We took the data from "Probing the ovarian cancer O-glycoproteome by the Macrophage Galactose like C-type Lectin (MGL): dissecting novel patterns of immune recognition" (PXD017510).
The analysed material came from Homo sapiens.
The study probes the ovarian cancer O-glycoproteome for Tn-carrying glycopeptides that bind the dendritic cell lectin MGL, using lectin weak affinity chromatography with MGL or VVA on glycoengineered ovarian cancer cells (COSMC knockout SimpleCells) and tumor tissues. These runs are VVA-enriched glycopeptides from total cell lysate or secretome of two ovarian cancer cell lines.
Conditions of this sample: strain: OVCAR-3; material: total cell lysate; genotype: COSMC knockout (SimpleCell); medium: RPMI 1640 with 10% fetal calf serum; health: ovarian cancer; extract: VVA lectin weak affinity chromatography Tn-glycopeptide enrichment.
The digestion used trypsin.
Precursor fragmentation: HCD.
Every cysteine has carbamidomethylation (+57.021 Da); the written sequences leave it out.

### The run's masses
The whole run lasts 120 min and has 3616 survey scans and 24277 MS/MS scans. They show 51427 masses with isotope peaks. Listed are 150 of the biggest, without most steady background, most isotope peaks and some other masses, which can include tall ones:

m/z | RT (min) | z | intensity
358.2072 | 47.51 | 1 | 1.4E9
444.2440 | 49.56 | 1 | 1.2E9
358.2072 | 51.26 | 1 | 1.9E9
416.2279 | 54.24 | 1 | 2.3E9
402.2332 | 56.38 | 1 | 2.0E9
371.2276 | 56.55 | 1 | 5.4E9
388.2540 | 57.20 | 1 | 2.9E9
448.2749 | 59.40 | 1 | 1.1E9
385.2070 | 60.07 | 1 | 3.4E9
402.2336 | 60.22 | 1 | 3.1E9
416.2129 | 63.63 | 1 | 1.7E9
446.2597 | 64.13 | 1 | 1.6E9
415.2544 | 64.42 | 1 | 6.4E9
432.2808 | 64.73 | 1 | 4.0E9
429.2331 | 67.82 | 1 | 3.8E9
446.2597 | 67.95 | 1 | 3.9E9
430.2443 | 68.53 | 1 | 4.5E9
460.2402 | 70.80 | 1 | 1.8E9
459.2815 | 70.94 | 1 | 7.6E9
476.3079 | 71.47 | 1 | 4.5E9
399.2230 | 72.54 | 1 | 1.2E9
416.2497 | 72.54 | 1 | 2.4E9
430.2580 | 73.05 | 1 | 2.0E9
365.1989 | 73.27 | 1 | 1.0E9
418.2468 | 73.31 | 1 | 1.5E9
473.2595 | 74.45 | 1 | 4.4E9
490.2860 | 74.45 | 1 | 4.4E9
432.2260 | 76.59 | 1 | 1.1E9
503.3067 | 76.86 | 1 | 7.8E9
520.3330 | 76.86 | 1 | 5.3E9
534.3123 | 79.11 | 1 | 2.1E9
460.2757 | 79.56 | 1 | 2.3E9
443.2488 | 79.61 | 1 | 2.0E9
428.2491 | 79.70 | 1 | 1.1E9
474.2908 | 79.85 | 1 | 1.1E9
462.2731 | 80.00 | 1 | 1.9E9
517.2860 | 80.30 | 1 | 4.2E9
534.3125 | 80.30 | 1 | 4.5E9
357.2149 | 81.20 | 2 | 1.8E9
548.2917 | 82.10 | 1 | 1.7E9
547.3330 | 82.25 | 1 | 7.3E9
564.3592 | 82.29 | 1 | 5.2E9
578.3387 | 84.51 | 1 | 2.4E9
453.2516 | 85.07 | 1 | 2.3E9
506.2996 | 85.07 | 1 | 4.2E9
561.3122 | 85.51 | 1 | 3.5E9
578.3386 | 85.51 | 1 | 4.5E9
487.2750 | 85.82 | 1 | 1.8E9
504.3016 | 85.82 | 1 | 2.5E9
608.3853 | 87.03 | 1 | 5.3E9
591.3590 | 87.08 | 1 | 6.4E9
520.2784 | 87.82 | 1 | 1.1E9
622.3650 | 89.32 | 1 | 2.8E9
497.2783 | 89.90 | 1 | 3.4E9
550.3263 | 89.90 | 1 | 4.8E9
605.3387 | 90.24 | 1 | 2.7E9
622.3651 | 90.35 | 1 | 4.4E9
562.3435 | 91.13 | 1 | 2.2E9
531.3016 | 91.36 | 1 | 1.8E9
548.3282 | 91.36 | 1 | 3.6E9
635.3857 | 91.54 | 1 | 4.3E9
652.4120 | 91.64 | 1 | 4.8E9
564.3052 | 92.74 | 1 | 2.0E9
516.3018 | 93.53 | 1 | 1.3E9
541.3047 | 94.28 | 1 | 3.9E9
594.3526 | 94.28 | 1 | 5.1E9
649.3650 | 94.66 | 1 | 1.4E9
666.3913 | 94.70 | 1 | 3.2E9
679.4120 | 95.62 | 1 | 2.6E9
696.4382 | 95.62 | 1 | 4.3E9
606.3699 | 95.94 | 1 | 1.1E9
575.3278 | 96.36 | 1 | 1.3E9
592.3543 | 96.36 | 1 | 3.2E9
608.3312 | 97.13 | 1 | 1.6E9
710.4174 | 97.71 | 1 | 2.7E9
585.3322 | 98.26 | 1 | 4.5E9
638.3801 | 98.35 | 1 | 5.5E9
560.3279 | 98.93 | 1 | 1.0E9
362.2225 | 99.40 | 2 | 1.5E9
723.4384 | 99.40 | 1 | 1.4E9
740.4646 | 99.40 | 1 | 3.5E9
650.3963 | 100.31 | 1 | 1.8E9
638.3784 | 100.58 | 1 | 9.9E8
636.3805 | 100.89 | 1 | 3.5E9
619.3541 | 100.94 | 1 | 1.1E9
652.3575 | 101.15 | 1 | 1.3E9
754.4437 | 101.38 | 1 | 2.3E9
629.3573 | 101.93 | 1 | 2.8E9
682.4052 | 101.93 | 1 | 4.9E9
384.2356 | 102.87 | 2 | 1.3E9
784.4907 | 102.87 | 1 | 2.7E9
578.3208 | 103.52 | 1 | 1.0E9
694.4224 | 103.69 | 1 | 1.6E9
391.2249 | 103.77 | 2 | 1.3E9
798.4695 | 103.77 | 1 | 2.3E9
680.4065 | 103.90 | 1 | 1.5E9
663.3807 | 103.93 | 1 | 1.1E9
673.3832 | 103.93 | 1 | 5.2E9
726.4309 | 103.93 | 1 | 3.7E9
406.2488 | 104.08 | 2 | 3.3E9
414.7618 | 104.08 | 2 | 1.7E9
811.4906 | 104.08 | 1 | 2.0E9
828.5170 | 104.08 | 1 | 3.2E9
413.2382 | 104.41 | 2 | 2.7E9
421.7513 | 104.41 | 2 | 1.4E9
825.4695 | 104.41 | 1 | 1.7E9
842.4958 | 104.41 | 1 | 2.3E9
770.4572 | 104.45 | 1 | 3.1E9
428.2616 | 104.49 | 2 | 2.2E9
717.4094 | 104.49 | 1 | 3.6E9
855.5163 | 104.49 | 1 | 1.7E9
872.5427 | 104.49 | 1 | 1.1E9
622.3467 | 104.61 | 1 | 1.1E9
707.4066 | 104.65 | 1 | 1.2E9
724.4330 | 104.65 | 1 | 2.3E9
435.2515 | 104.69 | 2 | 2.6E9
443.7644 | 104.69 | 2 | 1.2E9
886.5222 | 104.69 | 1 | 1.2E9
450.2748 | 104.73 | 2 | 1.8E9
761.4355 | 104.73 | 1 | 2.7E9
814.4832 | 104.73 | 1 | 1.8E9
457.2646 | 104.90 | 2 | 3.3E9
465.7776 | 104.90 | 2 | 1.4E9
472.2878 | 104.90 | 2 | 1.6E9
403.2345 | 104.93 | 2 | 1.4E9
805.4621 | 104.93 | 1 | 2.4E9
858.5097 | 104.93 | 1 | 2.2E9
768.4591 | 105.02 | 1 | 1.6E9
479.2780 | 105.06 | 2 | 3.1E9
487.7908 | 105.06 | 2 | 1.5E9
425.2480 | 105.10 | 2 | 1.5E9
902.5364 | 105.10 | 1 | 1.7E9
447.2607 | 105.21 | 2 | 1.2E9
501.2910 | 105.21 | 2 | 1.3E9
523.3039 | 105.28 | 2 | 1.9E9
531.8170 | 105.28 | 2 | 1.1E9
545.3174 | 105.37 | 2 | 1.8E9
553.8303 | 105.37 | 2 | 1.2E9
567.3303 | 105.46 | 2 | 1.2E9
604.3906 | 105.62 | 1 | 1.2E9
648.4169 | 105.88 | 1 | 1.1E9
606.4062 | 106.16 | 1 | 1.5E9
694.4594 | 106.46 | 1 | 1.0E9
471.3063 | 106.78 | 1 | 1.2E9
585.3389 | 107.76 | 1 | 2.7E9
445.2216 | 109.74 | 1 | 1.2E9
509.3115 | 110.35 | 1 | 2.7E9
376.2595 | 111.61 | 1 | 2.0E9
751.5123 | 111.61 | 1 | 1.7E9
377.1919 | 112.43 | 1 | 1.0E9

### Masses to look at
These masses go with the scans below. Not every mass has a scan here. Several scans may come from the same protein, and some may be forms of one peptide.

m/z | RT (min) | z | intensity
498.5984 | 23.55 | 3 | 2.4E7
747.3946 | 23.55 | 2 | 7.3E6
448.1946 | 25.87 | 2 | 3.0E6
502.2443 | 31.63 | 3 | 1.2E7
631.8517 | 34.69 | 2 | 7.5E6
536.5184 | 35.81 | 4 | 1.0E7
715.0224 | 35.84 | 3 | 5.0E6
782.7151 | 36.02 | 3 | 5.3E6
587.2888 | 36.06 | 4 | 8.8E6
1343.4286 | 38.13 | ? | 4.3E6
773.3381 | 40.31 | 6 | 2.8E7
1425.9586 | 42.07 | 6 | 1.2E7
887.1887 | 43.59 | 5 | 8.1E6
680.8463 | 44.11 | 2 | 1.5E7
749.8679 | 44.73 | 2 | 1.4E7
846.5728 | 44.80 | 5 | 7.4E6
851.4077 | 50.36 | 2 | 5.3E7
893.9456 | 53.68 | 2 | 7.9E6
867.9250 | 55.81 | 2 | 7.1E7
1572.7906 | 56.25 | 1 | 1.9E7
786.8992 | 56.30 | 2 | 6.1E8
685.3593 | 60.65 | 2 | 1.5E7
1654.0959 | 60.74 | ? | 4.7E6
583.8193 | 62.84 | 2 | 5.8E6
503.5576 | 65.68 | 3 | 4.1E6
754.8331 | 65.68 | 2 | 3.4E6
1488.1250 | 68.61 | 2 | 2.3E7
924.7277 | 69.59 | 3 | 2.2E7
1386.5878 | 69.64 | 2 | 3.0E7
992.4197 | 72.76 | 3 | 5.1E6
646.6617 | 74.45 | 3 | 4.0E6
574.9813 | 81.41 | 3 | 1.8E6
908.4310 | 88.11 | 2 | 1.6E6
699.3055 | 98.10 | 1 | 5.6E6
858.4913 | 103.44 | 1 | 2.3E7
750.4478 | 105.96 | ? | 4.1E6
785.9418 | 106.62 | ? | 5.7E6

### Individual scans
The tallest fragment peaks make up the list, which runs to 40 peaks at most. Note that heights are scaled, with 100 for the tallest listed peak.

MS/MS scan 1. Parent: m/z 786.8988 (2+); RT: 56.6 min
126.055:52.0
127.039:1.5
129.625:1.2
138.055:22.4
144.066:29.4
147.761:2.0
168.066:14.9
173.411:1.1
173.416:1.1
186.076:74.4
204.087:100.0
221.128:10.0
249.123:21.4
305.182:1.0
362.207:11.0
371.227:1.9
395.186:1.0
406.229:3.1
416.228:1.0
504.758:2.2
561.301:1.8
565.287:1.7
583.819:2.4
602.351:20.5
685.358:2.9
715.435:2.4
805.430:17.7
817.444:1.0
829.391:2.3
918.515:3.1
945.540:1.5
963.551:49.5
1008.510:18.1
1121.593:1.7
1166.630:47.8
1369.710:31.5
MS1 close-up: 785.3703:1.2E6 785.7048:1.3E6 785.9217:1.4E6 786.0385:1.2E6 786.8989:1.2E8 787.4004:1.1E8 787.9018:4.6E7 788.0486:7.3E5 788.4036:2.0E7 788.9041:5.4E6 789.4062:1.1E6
Peaks accounted for: 305.182 is y3 +SAK, 406.229 is y4 +T, 602.351 is y6 +PV, 715.435 is y7 +I, 249.123 is b2 +TF, 362.207 is b3 +I, 817.444 is b8, 221.128 is a2, 138.055 is ox HexNAc fragment, 144.066 is ox HexNAc fragment, 168.066 is ox HexNAc-2H2O, 186.076 is ox HexNAc-H2O, 204.087 is ox HexNAc, 583.819 is Y1++, 963.551 is Y0, 1166.630 is Y1
Sequences that fit:
  TFIPVTSAK with O-linked sugar of composition HexNAc3 (+609.238 Da); the site is not settled (very likely)

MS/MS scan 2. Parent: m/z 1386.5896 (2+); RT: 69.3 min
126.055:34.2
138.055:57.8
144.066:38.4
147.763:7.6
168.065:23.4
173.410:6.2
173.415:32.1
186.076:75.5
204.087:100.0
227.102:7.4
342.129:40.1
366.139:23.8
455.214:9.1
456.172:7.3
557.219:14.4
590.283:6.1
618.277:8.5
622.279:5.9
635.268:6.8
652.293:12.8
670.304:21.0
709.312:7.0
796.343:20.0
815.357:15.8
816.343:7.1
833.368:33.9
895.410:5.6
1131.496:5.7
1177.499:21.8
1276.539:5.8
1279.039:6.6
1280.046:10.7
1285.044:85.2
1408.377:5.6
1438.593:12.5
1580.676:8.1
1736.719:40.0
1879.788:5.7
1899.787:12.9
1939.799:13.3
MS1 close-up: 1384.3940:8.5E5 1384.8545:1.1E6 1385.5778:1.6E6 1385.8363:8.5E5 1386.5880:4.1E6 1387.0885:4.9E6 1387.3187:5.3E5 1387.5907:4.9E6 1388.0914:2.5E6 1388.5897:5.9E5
Peaks accounted for: 622.279 is y6, 709.312 is y7 +S, 796.343 is y8 +S, 895.410 is y9 +V, 1438.593 is y14, 1939.799 is y17 +PS(+203.08)N, 1279.039 is y22++, 557.219 is b5, 670.304 is b6 +I, 833.368 is b7 +Y, 652.293 is b6-H2O, 815.357 is b7-H2O, 816.343 is b7-NH3, 342.129 is int PED, 455.214 is int PEDI, 456.172 is int NPED, 618.277 is int PEDIY
Sequences that fit:
  TNPEDIYPS(+203.08)NPTDDDVSSGSSSER (long shot)
  TNPEDIYPSN(+203.08)PTDDDVSSGSSSER (long shot)

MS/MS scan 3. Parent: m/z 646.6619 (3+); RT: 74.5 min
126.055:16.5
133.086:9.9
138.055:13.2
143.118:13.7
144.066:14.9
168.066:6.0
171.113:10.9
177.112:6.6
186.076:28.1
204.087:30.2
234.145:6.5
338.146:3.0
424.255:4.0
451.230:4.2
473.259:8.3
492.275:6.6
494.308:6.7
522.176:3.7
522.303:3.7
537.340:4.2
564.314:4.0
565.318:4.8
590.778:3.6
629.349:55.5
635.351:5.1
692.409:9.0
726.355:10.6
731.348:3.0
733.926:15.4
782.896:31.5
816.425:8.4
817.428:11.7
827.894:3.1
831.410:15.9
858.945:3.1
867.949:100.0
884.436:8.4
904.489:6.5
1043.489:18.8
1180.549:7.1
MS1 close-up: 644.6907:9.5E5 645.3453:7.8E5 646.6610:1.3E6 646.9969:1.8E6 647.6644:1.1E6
Peaks accounted for: 234.145 is y2 +SK, 831.410 is y7, 1043.489 is y9 +PD, 1180.549 is y10 +H, 590.778 is y10++, 726.355 is y13++ +GTI, 782.896 is y14++ +L, 171.113 is b2 +AV, 692.409 is b7, 904.489 is b9 +PD, 424.255 is b5-H2O, 537.340 is b6-H2O, 492.275 is b10-H2O++, 143.118 is a2, 138.055 is ox HexNAc fragment, 144.066 is ox HexNAc fragment, 168.066 is ox HexNAc-2H2O, 186.076 is ox HexNAc-H2O, 204.087 is ox HexNAc, 867.949 is Y0++
Sequences that fit:
  AVLGTIHPDPEIEESK and O-linked sugar of composition HexNAc1 (+203.079 Da), position not fixed by the fragments (very likely)

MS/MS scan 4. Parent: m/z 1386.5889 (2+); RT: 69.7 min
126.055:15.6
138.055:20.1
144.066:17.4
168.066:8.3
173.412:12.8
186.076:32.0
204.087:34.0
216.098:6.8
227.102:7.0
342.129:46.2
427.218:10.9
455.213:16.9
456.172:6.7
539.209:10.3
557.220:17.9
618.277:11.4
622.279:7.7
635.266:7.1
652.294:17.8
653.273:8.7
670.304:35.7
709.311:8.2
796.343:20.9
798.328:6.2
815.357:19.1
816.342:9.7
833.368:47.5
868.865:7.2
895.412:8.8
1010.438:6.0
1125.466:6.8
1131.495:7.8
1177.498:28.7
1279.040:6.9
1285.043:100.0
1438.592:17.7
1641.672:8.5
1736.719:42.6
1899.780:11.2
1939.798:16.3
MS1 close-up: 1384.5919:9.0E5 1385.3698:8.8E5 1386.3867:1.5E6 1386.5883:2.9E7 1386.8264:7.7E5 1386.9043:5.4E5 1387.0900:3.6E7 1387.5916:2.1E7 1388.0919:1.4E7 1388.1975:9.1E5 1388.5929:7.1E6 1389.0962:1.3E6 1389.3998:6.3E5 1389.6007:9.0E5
Peaks accounted for: 622.279 is y6, 709.311 is y7 +S, 796.343 is y8 +S, 895.412 is y9 +V, 1010.438 is y10 +D, 1125.466 is y11 +D, 1641.672 is y14 +PT(+203.08)D, 1939.798 is y17 +PSN, 1279.040 is y22++, 216.098 is b2 +TN, 557.220 is b5 +PED, 670.304 is b6 +I, 833.368 is b7 +Y, 1131.495 is b10 +PSN, 539.209 is b5-H2O, 652.294 is b6-H2O, 653.273 is b6-NH3, 815.357 is b7-H2O, 816.342 is b7-NH3, 342.129 is int PED, 455.213 is int PEDI, 456.172 is int NPED, 618.277 is int PEDIY
Sequences that fit:
  TNPEDIYPSNPT(+203.08)DDDVSSGSSSER (long shot)
  TNPEDIYPS(+203.08)NPTDDDVSSGSSSER (long shot)

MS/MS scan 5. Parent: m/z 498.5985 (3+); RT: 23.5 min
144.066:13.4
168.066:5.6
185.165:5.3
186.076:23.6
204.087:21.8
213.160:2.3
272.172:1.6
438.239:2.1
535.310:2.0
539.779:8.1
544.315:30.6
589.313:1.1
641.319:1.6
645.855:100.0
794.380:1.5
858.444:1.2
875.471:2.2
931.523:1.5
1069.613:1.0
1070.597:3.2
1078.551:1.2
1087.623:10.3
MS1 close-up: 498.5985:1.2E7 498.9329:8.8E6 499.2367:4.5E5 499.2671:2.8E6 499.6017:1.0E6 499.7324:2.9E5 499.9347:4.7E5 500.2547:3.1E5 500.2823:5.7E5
Peaks accounted for: -
Sequences that fit: not identified

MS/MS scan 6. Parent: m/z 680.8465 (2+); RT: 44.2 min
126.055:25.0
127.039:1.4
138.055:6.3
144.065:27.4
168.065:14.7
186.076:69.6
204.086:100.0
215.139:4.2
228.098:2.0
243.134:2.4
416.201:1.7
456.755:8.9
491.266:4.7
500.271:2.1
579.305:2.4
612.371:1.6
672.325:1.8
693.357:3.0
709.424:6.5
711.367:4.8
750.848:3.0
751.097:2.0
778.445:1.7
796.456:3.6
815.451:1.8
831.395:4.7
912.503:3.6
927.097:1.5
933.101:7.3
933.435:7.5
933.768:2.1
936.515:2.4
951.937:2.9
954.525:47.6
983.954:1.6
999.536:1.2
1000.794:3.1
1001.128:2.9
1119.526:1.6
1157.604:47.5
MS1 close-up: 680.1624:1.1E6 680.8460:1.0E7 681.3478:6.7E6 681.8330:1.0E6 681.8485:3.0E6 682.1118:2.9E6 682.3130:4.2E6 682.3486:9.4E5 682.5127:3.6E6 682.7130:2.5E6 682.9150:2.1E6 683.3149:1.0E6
Peaks accounted for: 612.371 is y6, 709.424 is y7 +P, 796.456 is y8 +S, 711.367 is b8, 778.445 is y8-H2O, 228.098 is b3-H2O, 693.357 is b8-H2O, 138.055 is ox HexNAc fragment, 144.065 is ox HexNAc fragment, 168.065 is ox HexNAc-2H2O, 186.076 is ox HexNAc-H2O, 204.086 is ox HexNAc, 579.305 is Y1++, 954.525 is Y0, 1157.604 is Y1, 215.139 is int TL
Sequences that fit:
  ASSPPGTLPK, carrying O-linked sugar of composition HexNAc2 (+406.159 Da) at an undetermined site (very likely)

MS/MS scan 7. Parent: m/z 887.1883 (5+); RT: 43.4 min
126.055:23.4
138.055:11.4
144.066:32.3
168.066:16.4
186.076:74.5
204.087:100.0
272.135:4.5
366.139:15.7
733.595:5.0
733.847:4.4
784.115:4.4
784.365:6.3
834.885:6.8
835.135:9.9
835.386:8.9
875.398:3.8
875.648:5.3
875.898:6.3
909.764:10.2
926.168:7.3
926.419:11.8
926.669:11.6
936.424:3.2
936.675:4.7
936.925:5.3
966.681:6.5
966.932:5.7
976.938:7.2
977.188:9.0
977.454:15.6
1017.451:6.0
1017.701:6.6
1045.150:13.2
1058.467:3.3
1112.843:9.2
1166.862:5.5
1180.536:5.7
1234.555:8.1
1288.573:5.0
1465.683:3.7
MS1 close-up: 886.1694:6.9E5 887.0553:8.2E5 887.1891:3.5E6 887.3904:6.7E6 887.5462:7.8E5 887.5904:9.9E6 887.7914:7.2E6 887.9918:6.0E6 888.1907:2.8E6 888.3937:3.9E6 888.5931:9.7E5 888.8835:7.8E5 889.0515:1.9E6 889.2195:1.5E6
Peaks accounted for: -
Sequences that fit: unassigned

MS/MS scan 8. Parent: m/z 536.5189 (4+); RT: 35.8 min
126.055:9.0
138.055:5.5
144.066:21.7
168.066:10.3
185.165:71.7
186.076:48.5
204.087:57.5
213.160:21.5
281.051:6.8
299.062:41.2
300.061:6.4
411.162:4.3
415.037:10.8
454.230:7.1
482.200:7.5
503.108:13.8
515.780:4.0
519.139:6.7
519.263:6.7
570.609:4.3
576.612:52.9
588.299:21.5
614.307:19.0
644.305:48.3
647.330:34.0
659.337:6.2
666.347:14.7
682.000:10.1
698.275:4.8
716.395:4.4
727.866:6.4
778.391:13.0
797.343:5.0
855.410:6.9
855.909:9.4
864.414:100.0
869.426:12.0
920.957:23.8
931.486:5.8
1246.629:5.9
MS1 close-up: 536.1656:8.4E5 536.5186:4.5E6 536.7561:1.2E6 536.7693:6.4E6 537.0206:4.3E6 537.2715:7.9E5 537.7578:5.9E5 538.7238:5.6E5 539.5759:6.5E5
Peaks accounted for: 588.299 is y5, 716.395 is y6 +K, 931.486 is y8 +SQ, 515.780 is y9++ +V, 1246.629 is y11 +SE, 659.337 is y12++ +A, 727.866 is y13++ +H, 778.391 is y14++ +T, 519.263 is y14+++, 864.414 is y16++ +GD, 576.612 is y16+++, 920.957 is y17++ +I, 614.307 is y17+++, 213.160 is b2 +VI, 855.410 is y16-H2O++, 855.909 is y16-NH3++, 185.165 is a2, 138.055 is ox HexNAc fragment, 144.066 is ox HexNAc fragment, 168.066 is ox HexNAc-2H2O, 186.076 is ox HexNAc-H2O, 204.087 is ox HexNAc, 647.330 is Y0+++, 411.162 is int GDTH
Sequences that fit:
  VIGDTHASEVSQKPNTEK with O-linked sugar of composition HexNAc1 (+203.079 Da); the site is not settled (very likely)

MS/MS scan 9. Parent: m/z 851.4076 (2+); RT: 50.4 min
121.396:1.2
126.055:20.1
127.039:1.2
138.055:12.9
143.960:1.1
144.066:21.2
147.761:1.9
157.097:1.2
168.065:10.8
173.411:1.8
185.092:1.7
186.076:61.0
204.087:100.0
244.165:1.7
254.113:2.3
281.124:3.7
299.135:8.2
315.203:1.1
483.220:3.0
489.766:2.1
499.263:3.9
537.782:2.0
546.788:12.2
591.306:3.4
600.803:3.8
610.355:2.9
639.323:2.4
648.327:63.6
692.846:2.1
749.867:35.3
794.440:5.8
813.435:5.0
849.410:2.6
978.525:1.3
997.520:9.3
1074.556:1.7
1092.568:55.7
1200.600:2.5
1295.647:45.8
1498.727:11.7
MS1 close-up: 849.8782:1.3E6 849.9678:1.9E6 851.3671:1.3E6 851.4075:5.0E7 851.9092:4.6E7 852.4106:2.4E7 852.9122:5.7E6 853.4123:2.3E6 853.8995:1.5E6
Peaks accounted for: 244.165 is y2 +PK, 315.203 is y3 +A, 610.355 is y6 +PPT, 794.440 is y8 +PS, 978.525 is y10 +PS, 489.766 is y10++, 299.135 is b4, 483.220 is b6 +PS, 849.410 is b10, 281.124 is b4-H2O, 138.055 is ox HexNAc fragment, 144.066 is ox HexNAc fragment, 168.065 is ox HexNAc-2H2O, 186.076 is ox HexNAc-H2O, 204.087 is ox HexNAc, 546.788 is Y0++, 648.327 is Y1++, 1092.568 is Y0, 1295.647 is Y1, 157.097 is int PS-CO, 185.092 is int PS
Sequences that fit:
  GGPSPSPPTAPK, carrying O-linked sugar of composition HexNAc3 (+609.238 Da) at an undetermined site (very likely)

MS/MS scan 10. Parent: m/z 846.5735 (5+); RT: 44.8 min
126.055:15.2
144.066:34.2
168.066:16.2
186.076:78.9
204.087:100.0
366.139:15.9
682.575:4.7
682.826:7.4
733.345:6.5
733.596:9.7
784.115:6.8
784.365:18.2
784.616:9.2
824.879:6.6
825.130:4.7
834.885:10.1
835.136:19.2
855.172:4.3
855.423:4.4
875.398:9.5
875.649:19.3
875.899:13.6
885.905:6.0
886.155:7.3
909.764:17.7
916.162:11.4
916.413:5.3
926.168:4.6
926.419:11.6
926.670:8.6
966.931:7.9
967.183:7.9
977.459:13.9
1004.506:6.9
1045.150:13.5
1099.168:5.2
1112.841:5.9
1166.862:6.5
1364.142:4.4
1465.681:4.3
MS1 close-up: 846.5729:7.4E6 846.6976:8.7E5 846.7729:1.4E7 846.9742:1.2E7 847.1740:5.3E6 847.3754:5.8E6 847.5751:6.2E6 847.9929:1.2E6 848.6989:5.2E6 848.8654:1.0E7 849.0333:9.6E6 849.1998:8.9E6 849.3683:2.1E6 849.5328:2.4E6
Peaks accounted for: -
Sequences that fit: unassigned

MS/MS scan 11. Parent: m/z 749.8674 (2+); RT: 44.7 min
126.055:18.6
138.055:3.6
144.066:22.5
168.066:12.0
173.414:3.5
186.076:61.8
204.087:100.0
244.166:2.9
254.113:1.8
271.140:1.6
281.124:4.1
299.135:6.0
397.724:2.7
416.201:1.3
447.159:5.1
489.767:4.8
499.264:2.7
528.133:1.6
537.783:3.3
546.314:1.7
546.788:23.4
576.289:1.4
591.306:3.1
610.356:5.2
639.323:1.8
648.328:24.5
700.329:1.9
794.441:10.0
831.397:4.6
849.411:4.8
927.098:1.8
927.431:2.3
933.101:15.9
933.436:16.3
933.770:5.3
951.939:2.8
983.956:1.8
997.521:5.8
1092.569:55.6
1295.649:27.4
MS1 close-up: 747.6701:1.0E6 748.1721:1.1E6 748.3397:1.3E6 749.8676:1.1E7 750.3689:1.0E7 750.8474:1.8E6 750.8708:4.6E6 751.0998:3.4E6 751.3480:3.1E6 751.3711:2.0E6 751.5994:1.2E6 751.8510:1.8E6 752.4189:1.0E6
Peaks accounted for: 244.166 is y2 +PK, 610.356 is y6, 997.521 is y8 +PS(+203.08), 499.264 is y8++
Sequences that fit:
  GGPS(+203.08)PS(+203.08)PPTAPK (long shot)

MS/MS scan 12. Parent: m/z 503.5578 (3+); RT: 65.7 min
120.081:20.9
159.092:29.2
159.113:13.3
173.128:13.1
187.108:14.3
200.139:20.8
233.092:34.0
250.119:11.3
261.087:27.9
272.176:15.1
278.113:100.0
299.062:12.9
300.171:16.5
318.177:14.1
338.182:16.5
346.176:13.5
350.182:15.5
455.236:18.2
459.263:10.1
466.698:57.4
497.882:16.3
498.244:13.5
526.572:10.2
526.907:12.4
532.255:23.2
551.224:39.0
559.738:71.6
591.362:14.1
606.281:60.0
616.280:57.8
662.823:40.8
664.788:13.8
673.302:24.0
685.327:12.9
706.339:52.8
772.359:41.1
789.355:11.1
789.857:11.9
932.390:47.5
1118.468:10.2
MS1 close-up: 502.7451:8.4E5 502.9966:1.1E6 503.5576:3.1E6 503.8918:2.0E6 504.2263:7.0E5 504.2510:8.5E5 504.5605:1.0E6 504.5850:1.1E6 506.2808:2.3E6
Peaks accounted for: 318.177 is y3 +GNK, 455.236 is y4 +H, 685.327 is y6 +TE, 772.359 is y7 +S, 932.390 is y8 +C, 466.698 is y8++, 1118.468 is y9 +W, 559.738 is y9++, 616.280 is y10++ +I, 673.302 is y11++ +N, 278.113 is b2 +YN, 551.224 is y9-NH3++, 664.788 is y11-NH3++, 261.087 is b2-NH3, 250.119 is a2, 497.882 is parent-NH3+++, 272.176 is int IW-CO, 300.171 is int IW, 159.092 is immonium W
Sequences that fit:
  YNIWCSTEHGNK (near certain)

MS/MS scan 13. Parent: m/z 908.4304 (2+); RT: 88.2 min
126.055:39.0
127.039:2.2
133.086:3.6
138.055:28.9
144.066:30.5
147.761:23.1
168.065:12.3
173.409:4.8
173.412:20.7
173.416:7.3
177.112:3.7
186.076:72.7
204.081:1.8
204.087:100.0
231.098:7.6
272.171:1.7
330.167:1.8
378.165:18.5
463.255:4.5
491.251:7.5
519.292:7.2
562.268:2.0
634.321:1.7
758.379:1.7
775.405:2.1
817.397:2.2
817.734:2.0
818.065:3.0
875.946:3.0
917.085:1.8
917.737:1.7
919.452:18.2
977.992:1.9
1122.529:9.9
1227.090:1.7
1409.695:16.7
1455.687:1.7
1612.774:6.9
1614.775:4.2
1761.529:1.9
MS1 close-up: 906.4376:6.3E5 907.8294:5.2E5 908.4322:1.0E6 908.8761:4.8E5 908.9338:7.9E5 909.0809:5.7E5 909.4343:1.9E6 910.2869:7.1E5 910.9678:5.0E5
Peaks accounted for: 519.292 is y4, 634.321 is y5 +D, 919.452 is y8 +PST, 231.098 is b2 +TE, 378.165 is b3 +F, 491.251 is b4 +I, 758.379 is b7-H2O, 463.255 is a4, 138.055 is ox HexNAc fragment, 144.066 is ox HexNAc fragment, 168.065 is ox HexNAc-2H2O, 186.076 is ox HexNAc-H2O, 204.087 is ox HexNAc, 1409.695 is Y0, 1612.774 is Y1
Sequences that fit:
  TEFIPSTDPFQK plus O-linked sugar of composition HexNAc2 (+406.159 Da), site not determined (very likely)

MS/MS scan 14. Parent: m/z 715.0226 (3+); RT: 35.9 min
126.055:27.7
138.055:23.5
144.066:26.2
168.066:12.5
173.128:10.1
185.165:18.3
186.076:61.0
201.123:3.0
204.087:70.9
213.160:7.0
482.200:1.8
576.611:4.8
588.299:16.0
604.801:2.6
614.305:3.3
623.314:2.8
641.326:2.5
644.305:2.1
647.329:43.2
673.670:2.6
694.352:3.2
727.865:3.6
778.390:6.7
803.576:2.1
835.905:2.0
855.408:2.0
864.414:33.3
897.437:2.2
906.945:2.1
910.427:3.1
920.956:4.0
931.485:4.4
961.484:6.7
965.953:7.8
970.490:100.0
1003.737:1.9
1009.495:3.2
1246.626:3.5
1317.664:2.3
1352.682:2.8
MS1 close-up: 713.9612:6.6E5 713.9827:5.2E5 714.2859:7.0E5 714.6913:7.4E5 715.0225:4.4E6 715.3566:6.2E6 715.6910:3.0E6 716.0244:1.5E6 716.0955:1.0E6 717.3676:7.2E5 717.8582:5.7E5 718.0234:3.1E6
Peaks accounted for: -
Sequences that fit: unidentified

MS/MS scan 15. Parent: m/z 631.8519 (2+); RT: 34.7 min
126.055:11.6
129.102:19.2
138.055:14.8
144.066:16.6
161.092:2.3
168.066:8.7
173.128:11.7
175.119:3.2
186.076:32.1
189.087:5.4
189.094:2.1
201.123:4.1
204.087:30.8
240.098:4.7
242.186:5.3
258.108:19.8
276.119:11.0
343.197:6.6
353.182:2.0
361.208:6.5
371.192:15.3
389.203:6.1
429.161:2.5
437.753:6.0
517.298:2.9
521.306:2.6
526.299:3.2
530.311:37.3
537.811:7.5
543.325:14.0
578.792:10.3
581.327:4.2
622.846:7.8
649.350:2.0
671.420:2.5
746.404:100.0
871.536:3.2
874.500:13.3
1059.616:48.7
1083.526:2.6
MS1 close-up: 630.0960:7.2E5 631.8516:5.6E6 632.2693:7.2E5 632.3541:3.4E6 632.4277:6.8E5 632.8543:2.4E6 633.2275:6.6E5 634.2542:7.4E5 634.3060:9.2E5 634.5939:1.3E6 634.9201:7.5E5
Peaks accounted for: 175.119 is y1 +R, 649.350 is y4 +AVT(+203.08), 746.404 is y5 +P, 874.500 is y6 +K, 437.753 is y6++, 537.811 is y8++ +SL, 581.327 is y9++ +S, 189.087 is b2 +TS, 276.119 is b3 +S, 389.203 is b4 +L, 517.298 is b5 +K, 343.197 is b7++ +PA, 258.108 is b3-H2O, 371.192 is b4-H2O, 161.092 is a2, 361.208 is a4, 622.846 is parent-H2O++, 173.128 is int SL-CO, 201.123 is int SL, 242.186 is int LK
Sequences that fit:
  TSSLKPAVT(+203.08)R (very likely)

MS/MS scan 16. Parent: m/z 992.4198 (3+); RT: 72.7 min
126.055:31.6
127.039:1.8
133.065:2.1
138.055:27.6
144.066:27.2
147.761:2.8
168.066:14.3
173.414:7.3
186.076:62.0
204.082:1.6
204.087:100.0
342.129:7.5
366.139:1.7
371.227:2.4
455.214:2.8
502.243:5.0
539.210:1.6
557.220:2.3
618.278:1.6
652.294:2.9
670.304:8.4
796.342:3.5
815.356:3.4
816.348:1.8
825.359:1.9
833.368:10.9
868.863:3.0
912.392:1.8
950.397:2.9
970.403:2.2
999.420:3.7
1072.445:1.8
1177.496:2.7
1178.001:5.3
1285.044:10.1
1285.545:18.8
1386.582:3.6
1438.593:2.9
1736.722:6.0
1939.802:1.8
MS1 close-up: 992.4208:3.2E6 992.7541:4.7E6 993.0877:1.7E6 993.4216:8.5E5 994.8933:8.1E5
Peaks accounted for: -
Sequences that fit: unknown

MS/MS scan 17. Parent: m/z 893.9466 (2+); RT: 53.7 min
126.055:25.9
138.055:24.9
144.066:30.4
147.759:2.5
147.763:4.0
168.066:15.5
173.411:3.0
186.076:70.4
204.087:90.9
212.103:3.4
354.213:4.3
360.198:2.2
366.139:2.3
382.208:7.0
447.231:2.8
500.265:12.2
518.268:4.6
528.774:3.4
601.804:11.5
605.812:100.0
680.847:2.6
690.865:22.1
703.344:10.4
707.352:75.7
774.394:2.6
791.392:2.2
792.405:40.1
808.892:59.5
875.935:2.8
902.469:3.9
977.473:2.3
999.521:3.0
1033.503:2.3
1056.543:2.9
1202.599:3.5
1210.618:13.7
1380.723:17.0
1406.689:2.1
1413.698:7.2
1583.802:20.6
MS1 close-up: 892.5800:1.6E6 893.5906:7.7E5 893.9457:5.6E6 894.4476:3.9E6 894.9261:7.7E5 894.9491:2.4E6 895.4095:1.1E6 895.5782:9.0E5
Peaks accounted for: -
Sequences that fit: none found

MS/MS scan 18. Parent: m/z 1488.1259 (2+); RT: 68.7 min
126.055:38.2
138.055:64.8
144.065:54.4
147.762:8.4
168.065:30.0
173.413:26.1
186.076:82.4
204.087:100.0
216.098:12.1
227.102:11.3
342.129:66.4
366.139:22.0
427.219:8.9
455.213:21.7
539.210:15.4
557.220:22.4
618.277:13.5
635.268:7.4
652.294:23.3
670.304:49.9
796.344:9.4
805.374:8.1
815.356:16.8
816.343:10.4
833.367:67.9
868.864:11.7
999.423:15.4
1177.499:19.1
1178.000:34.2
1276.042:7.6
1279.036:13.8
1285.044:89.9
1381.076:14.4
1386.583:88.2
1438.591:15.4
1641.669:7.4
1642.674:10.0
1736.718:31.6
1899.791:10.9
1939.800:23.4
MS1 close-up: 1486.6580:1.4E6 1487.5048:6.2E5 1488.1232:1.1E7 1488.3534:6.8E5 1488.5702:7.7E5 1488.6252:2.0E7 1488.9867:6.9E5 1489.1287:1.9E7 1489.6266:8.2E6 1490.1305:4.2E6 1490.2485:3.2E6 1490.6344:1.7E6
Peaks accounted for: -
Sequences that fit: no peptide assigned

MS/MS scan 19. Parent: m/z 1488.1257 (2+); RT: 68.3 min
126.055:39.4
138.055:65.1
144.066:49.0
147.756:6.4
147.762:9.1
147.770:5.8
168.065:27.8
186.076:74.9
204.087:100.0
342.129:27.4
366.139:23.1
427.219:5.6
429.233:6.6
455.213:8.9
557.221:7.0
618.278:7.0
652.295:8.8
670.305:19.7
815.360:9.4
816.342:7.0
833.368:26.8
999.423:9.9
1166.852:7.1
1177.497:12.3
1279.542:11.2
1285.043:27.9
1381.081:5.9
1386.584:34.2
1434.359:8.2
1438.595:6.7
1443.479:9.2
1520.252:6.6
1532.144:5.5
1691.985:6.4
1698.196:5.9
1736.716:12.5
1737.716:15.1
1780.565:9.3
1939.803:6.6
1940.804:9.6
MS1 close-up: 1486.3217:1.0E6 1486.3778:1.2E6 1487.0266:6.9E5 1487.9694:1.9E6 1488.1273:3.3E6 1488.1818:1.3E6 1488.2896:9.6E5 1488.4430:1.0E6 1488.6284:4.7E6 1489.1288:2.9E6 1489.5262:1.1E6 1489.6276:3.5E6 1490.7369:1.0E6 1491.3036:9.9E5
Peaks accounted for: -
Sequences that fit: none found

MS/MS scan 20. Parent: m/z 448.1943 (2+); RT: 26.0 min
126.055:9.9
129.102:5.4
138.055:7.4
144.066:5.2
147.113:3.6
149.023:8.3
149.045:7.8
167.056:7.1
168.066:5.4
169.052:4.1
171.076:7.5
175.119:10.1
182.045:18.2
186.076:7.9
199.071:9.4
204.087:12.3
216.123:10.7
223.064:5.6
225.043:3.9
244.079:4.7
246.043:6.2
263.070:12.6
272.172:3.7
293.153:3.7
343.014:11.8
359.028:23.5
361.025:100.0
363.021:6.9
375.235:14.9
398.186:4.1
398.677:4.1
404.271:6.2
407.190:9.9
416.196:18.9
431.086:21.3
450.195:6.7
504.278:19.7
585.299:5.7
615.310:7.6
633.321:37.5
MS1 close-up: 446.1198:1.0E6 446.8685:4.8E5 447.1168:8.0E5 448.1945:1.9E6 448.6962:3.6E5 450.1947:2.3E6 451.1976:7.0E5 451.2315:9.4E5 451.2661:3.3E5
Peaks accounted for: 175.119 is y1 +R, 375.235 is y3 +SI, 504.278 is y4 +E, 633.321 is y5 +E, 263.070 is b2 +DM(+15.99), 615.310 is y5-H2O, 199.071 is b2-CH4SO, 416.196 is parent-CH4SO++
Sequences that fit:
  DM(+15.99)EESIR (near certain)

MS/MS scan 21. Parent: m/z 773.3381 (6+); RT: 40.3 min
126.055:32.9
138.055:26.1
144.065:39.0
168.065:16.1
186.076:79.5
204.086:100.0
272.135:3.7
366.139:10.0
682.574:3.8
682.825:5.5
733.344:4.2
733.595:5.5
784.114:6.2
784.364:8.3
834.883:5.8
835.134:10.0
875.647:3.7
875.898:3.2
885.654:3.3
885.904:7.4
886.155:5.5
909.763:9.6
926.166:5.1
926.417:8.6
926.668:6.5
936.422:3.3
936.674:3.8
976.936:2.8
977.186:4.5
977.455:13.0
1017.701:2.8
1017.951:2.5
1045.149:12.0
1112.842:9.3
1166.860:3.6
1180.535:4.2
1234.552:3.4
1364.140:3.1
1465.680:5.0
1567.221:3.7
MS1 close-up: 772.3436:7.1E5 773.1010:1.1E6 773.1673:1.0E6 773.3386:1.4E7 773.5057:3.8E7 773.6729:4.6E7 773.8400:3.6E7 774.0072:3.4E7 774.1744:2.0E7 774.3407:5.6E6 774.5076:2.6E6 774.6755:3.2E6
Peaks accounted for: -
Sequences that fit: unidentified

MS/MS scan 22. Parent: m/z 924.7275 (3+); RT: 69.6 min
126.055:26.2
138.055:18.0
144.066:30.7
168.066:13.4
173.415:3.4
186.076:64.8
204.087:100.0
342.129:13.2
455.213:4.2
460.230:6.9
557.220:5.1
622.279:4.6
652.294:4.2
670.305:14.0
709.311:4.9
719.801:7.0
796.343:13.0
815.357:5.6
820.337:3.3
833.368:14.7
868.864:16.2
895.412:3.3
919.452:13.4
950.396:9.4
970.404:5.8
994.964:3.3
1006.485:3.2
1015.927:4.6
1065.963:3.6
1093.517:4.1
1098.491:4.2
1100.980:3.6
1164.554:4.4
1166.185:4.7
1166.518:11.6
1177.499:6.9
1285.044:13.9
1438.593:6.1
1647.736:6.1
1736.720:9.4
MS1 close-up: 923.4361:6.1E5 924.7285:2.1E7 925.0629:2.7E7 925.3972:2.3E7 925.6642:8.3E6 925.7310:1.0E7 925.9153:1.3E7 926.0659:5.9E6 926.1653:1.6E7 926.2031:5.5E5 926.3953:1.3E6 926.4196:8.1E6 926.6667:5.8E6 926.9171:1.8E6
Peaks accounted for: 622.279 is y6, 709.311 is y7 +S, 796.343 is y8 +S, 895.412 is y9 +V, 1438.593 is y14, 719.801 is y14++, 820.337 is y16++ +SN, 1736.720 is y17 +P, 868.864 is y17++, 950.396 is y18++ +Y, 1177.499 is y22++, 557.220 is b5, 670.305 is b6 +I, 833.368 is b7 +Y, 652.294 is b6-H2O, 815.357 is b7-H2O, 138.055 is ox HexNAc fragment, 144.066 is ox HexNAc fragment, 168.066 is ox HexNAc-2H2O, 186.076 is ox HexNAc-H2O, 204.087 is ox HexNAc, 1285.044 is Y0++, 342.129 is int PED, 455.213 is int PEDI
Sequences that fit:
  TNPEDIYPSNPTDDDVSSGSSSER, carrying O-linked sugar of composition HexNAc1 (+203.079 Da) at an undetermined site (very likely)

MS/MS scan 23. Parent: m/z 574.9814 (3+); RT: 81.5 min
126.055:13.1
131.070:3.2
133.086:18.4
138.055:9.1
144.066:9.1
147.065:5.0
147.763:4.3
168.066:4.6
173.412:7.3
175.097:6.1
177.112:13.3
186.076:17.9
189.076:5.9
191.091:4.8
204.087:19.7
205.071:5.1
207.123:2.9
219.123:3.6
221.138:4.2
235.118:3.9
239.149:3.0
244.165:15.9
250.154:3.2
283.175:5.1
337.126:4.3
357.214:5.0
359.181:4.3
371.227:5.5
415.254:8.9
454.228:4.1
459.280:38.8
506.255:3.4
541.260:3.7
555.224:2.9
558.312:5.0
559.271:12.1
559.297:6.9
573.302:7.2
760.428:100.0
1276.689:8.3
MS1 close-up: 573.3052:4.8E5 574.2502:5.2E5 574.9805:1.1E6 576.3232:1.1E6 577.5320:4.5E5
Peaks accounted for: -
Sequences that fit: no reliable match

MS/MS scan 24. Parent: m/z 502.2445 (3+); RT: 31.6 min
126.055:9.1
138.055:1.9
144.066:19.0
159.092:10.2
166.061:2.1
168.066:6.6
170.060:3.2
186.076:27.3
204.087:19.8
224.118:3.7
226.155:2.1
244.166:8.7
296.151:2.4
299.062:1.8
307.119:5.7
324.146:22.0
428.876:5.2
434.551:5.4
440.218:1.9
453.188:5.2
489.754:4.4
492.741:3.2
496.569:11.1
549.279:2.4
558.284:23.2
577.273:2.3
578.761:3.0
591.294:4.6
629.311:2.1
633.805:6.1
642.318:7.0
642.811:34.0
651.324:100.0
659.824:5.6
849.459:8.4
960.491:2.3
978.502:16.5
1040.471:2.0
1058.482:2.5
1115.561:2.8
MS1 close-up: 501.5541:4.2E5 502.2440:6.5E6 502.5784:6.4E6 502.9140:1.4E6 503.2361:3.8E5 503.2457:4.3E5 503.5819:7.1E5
Peaks accounted for: 244.166 is y2 +PK, 591.294 is y8++, 659.824 is y9++ +H, 440.218 is y9+++, 324.146 is b2 +WH, 453.188 is b3 +E, 226.155 is y2-H2O, 296.151 is a2, 496.569 is parent-NH3+++, 159.092 is immonium W
Sequences that fit:
  WHEGYRQT(+203.08)PK (long shot)

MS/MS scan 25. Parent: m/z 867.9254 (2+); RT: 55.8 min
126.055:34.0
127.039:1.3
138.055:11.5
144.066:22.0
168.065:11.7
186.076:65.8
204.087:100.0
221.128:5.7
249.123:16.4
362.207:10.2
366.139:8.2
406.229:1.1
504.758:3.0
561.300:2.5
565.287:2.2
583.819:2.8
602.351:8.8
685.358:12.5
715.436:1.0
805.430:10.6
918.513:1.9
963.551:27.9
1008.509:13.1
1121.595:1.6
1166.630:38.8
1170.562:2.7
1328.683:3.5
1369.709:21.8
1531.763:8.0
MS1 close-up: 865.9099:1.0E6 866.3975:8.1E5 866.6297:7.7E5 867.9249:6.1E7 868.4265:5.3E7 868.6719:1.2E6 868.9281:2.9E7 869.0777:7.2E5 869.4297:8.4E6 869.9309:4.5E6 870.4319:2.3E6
Peaks accounted for: -
Sequences that fit: unknown

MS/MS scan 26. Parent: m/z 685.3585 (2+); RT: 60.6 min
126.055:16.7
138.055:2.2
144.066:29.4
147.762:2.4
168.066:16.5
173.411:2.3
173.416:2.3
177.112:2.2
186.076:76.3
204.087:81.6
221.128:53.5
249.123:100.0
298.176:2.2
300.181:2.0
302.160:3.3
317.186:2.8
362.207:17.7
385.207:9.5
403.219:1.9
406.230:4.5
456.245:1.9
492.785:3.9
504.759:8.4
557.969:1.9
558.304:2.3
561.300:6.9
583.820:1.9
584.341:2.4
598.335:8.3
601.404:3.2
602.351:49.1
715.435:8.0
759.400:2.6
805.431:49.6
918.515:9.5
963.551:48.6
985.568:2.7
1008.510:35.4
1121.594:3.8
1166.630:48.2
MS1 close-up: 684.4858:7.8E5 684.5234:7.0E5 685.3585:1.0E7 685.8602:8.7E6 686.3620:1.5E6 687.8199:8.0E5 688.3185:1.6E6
Peaks accounted for: -
Sequences that fit: unknown

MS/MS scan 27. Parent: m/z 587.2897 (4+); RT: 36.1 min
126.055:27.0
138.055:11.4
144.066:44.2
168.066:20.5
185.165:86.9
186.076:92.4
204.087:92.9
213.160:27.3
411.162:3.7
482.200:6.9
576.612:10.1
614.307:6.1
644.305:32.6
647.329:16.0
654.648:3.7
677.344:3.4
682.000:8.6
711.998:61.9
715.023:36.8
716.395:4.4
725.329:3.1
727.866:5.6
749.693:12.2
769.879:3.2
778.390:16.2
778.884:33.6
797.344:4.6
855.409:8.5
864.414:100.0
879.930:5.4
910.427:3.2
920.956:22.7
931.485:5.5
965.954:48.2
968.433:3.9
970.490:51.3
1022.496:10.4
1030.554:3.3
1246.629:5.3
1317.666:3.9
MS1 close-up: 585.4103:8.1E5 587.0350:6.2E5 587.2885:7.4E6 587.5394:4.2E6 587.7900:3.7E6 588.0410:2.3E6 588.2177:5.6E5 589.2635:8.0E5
Peaks accounted for: 716.395 is y6, 931.485 is y8 +SQ, 1030.554 is y9 +V, 1246.629 is y11 +SE, 1317.666 is y12 +A, 727.866 is y13++ +H, 778.390 is y14++ +T, 864.414 is y16++ +GD, 576.612 is y16+++, 920.956 is y17++ +I, 614.307 is y17+++, 213.160 is b2 +VI, 910.427 is b9, 769.879 is y14-NH3++, 855.409 is y16-H2O++, 185.165 is a2, 138.055 is ox HexNAc fragment, 144.066 is ox HexNAc fragment, 168.066 is ox HexNAc-2H2O, 186.076 is ox HexNAc-H2O, 204.087 is ox HexNAc, 647.329 is Y0+++, 715.023 is Y1+++, 970.490 is Y0++, 411.162 is int GDTH
Sequences that fit:
  VIGDTHASEVSQKPNTEK, carrying O-linked sugar of composition HexNAc2 (+406.159 Da) at an undetermined site (very likely)

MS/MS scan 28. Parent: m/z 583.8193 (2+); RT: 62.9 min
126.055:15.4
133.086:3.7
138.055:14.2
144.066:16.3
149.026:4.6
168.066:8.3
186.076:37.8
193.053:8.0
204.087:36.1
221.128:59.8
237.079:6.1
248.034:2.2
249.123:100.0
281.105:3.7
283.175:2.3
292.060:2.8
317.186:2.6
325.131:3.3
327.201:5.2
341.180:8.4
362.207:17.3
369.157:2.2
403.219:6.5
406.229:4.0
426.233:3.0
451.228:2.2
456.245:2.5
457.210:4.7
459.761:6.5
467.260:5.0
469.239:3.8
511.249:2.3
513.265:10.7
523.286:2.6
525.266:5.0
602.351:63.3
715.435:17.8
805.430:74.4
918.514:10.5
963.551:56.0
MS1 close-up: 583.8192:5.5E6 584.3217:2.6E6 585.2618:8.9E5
Peaks accounted for: -
Sequences that fit: no confident match

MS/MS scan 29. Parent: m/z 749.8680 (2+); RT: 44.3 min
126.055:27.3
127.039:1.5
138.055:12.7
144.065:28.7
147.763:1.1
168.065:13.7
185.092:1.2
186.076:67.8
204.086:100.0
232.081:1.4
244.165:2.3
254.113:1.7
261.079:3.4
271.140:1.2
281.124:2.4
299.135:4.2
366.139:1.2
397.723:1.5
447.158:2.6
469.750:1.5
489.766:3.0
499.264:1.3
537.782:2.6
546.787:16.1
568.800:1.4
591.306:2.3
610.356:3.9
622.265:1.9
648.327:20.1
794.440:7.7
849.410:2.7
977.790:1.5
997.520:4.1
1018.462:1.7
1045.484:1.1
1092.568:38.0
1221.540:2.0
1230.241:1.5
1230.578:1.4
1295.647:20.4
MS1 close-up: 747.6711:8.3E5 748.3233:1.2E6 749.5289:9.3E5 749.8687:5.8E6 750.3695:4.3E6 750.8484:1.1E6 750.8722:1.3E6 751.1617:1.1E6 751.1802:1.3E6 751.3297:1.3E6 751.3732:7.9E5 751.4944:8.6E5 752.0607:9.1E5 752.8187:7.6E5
Peaks accounted for: -
Sequences that fit: no reliable match

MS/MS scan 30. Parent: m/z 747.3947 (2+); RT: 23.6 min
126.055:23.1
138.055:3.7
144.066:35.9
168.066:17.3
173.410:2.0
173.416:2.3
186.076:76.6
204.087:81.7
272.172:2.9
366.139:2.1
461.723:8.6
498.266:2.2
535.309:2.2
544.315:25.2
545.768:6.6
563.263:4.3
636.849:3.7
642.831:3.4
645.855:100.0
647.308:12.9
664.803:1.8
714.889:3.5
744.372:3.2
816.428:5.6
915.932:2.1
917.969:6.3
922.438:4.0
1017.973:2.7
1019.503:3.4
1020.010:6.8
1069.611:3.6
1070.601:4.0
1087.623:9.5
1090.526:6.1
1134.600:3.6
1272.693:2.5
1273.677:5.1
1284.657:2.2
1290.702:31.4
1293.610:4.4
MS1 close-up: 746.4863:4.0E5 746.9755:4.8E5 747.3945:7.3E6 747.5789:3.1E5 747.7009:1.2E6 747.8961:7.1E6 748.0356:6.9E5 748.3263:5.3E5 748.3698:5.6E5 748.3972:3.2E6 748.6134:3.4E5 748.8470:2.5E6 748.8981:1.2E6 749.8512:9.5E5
Peaks accounted for: -
Sequences that fit: no confident match

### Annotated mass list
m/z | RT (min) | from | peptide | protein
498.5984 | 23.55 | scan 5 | unassigned | -
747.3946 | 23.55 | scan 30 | unassigned | -
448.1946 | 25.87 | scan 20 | DM(+15.99)EESIR | PRKCSH
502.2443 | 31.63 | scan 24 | WHEGYRQT(+203.08)PK (only a guess) | CD44, if the peptide is right
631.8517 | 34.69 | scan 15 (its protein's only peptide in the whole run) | TSSLKPAVT(+203.08)R | ARB2A (rests on one peptide)
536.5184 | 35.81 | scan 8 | VIGDTHASEVSQKPNTEK with O-linked sugar of composition HexNAc1 (+203.079 Da); the site is not settled | MIA3
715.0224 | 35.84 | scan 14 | unassigned | -
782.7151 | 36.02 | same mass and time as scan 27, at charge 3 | VIGDTHASEVSQKPNTEK + O-linked sugar of composition HexNAc2 (+406.159 Da) (site open) | MIA3
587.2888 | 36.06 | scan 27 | VIGDTHASEVSQKPNTEK plus O-linked sugar of composition HexNAc2 (+406.159 Da), site not determined | MIA3
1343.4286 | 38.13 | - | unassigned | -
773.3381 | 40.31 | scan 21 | unassigned | -
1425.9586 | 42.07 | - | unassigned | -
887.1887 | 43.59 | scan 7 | unassigned | -
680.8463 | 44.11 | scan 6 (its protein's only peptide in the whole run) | ASSPPGTLPK and O-linked sugar of composition HexNAc2 (+406.159 Da), position not fixed by the fragments | SDC3 (rests on one peptide)
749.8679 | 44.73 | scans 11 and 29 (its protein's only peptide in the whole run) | GGPS(+203.08)PS(+203.08)PPTAPK (only a guess) | PLXNB1, if the peptide is right (rests on one peptide)
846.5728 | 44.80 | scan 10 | unassigned | -
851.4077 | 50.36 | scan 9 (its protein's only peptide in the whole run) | GGPSPSPPTAPK with O-linked sugar of composition HexNAc3 (+609.238 Da) (unlocalised) | PLXNB1 (rests on one peptide)
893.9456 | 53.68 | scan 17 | unassigned | -
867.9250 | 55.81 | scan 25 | unassigned | -
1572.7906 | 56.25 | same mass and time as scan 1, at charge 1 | TFIPVTSAK and O-linked sugar of composition HexNAc3 (+609.238 Da), position not fixed by the fragments | CD44
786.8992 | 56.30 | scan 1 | TFIPVTSAK, carrying O-linked sugar of composition HexNAc3 (+609.238 Da) at an undetermined site | CD44
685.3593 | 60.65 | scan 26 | unassigned | -
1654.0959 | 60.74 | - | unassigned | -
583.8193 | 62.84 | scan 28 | unassigned | -
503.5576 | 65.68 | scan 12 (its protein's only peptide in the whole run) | YNIWCSTEHGNK | YTHDF2 (rests on one peptide)
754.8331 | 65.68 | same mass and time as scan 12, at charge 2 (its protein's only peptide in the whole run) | YNIWCSTEHGNK | YTHDF2 (rests on one peptide)
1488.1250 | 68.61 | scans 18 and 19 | unassigned | -
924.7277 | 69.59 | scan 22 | TNPEDIYPSNPTDDDVSSGSSSER with O-linked sugar of composition HexNAc1 (+203.079 Da); the site is not settled | CD44
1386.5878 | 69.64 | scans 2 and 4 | TNPEDIYPSNPT(+203.08)DDDVSSGSSSER (only a guess) | CD44, if the peptide is right
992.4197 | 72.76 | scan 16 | unassigned | -
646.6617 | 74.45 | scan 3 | AVLGTIHPDPEIEESK plus O-linked sugar of composition HexNAc1 (+203.079 Da), site not determined | MIA3
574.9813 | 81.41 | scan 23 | unassigned | -
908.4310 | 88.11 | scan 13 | TEFIPSTDPFQK with O-linked sugar of composition HexNAc2 (+406.159 Da) (unlocalised) | CCDC134
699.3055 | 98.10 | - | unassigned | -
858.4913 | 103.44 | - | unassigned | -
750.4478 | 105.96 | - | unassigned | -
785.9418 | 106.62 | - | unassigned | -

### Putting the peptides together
- Scans 1 and 22: 2 peptides of CD44 antigen (CD44, P16070). These scans cover residues 163-186 and 572-580 of its 742 residues. Scans 2, 4 and 24 may belong here too.
- Scans 3, 8 and 27: 2 peptides of Transport and Golgi organization protein 1 homolog (MIA3, Q5JRA6). These scans cover residues 764-779 and 1089-1106 of its 1907 residues.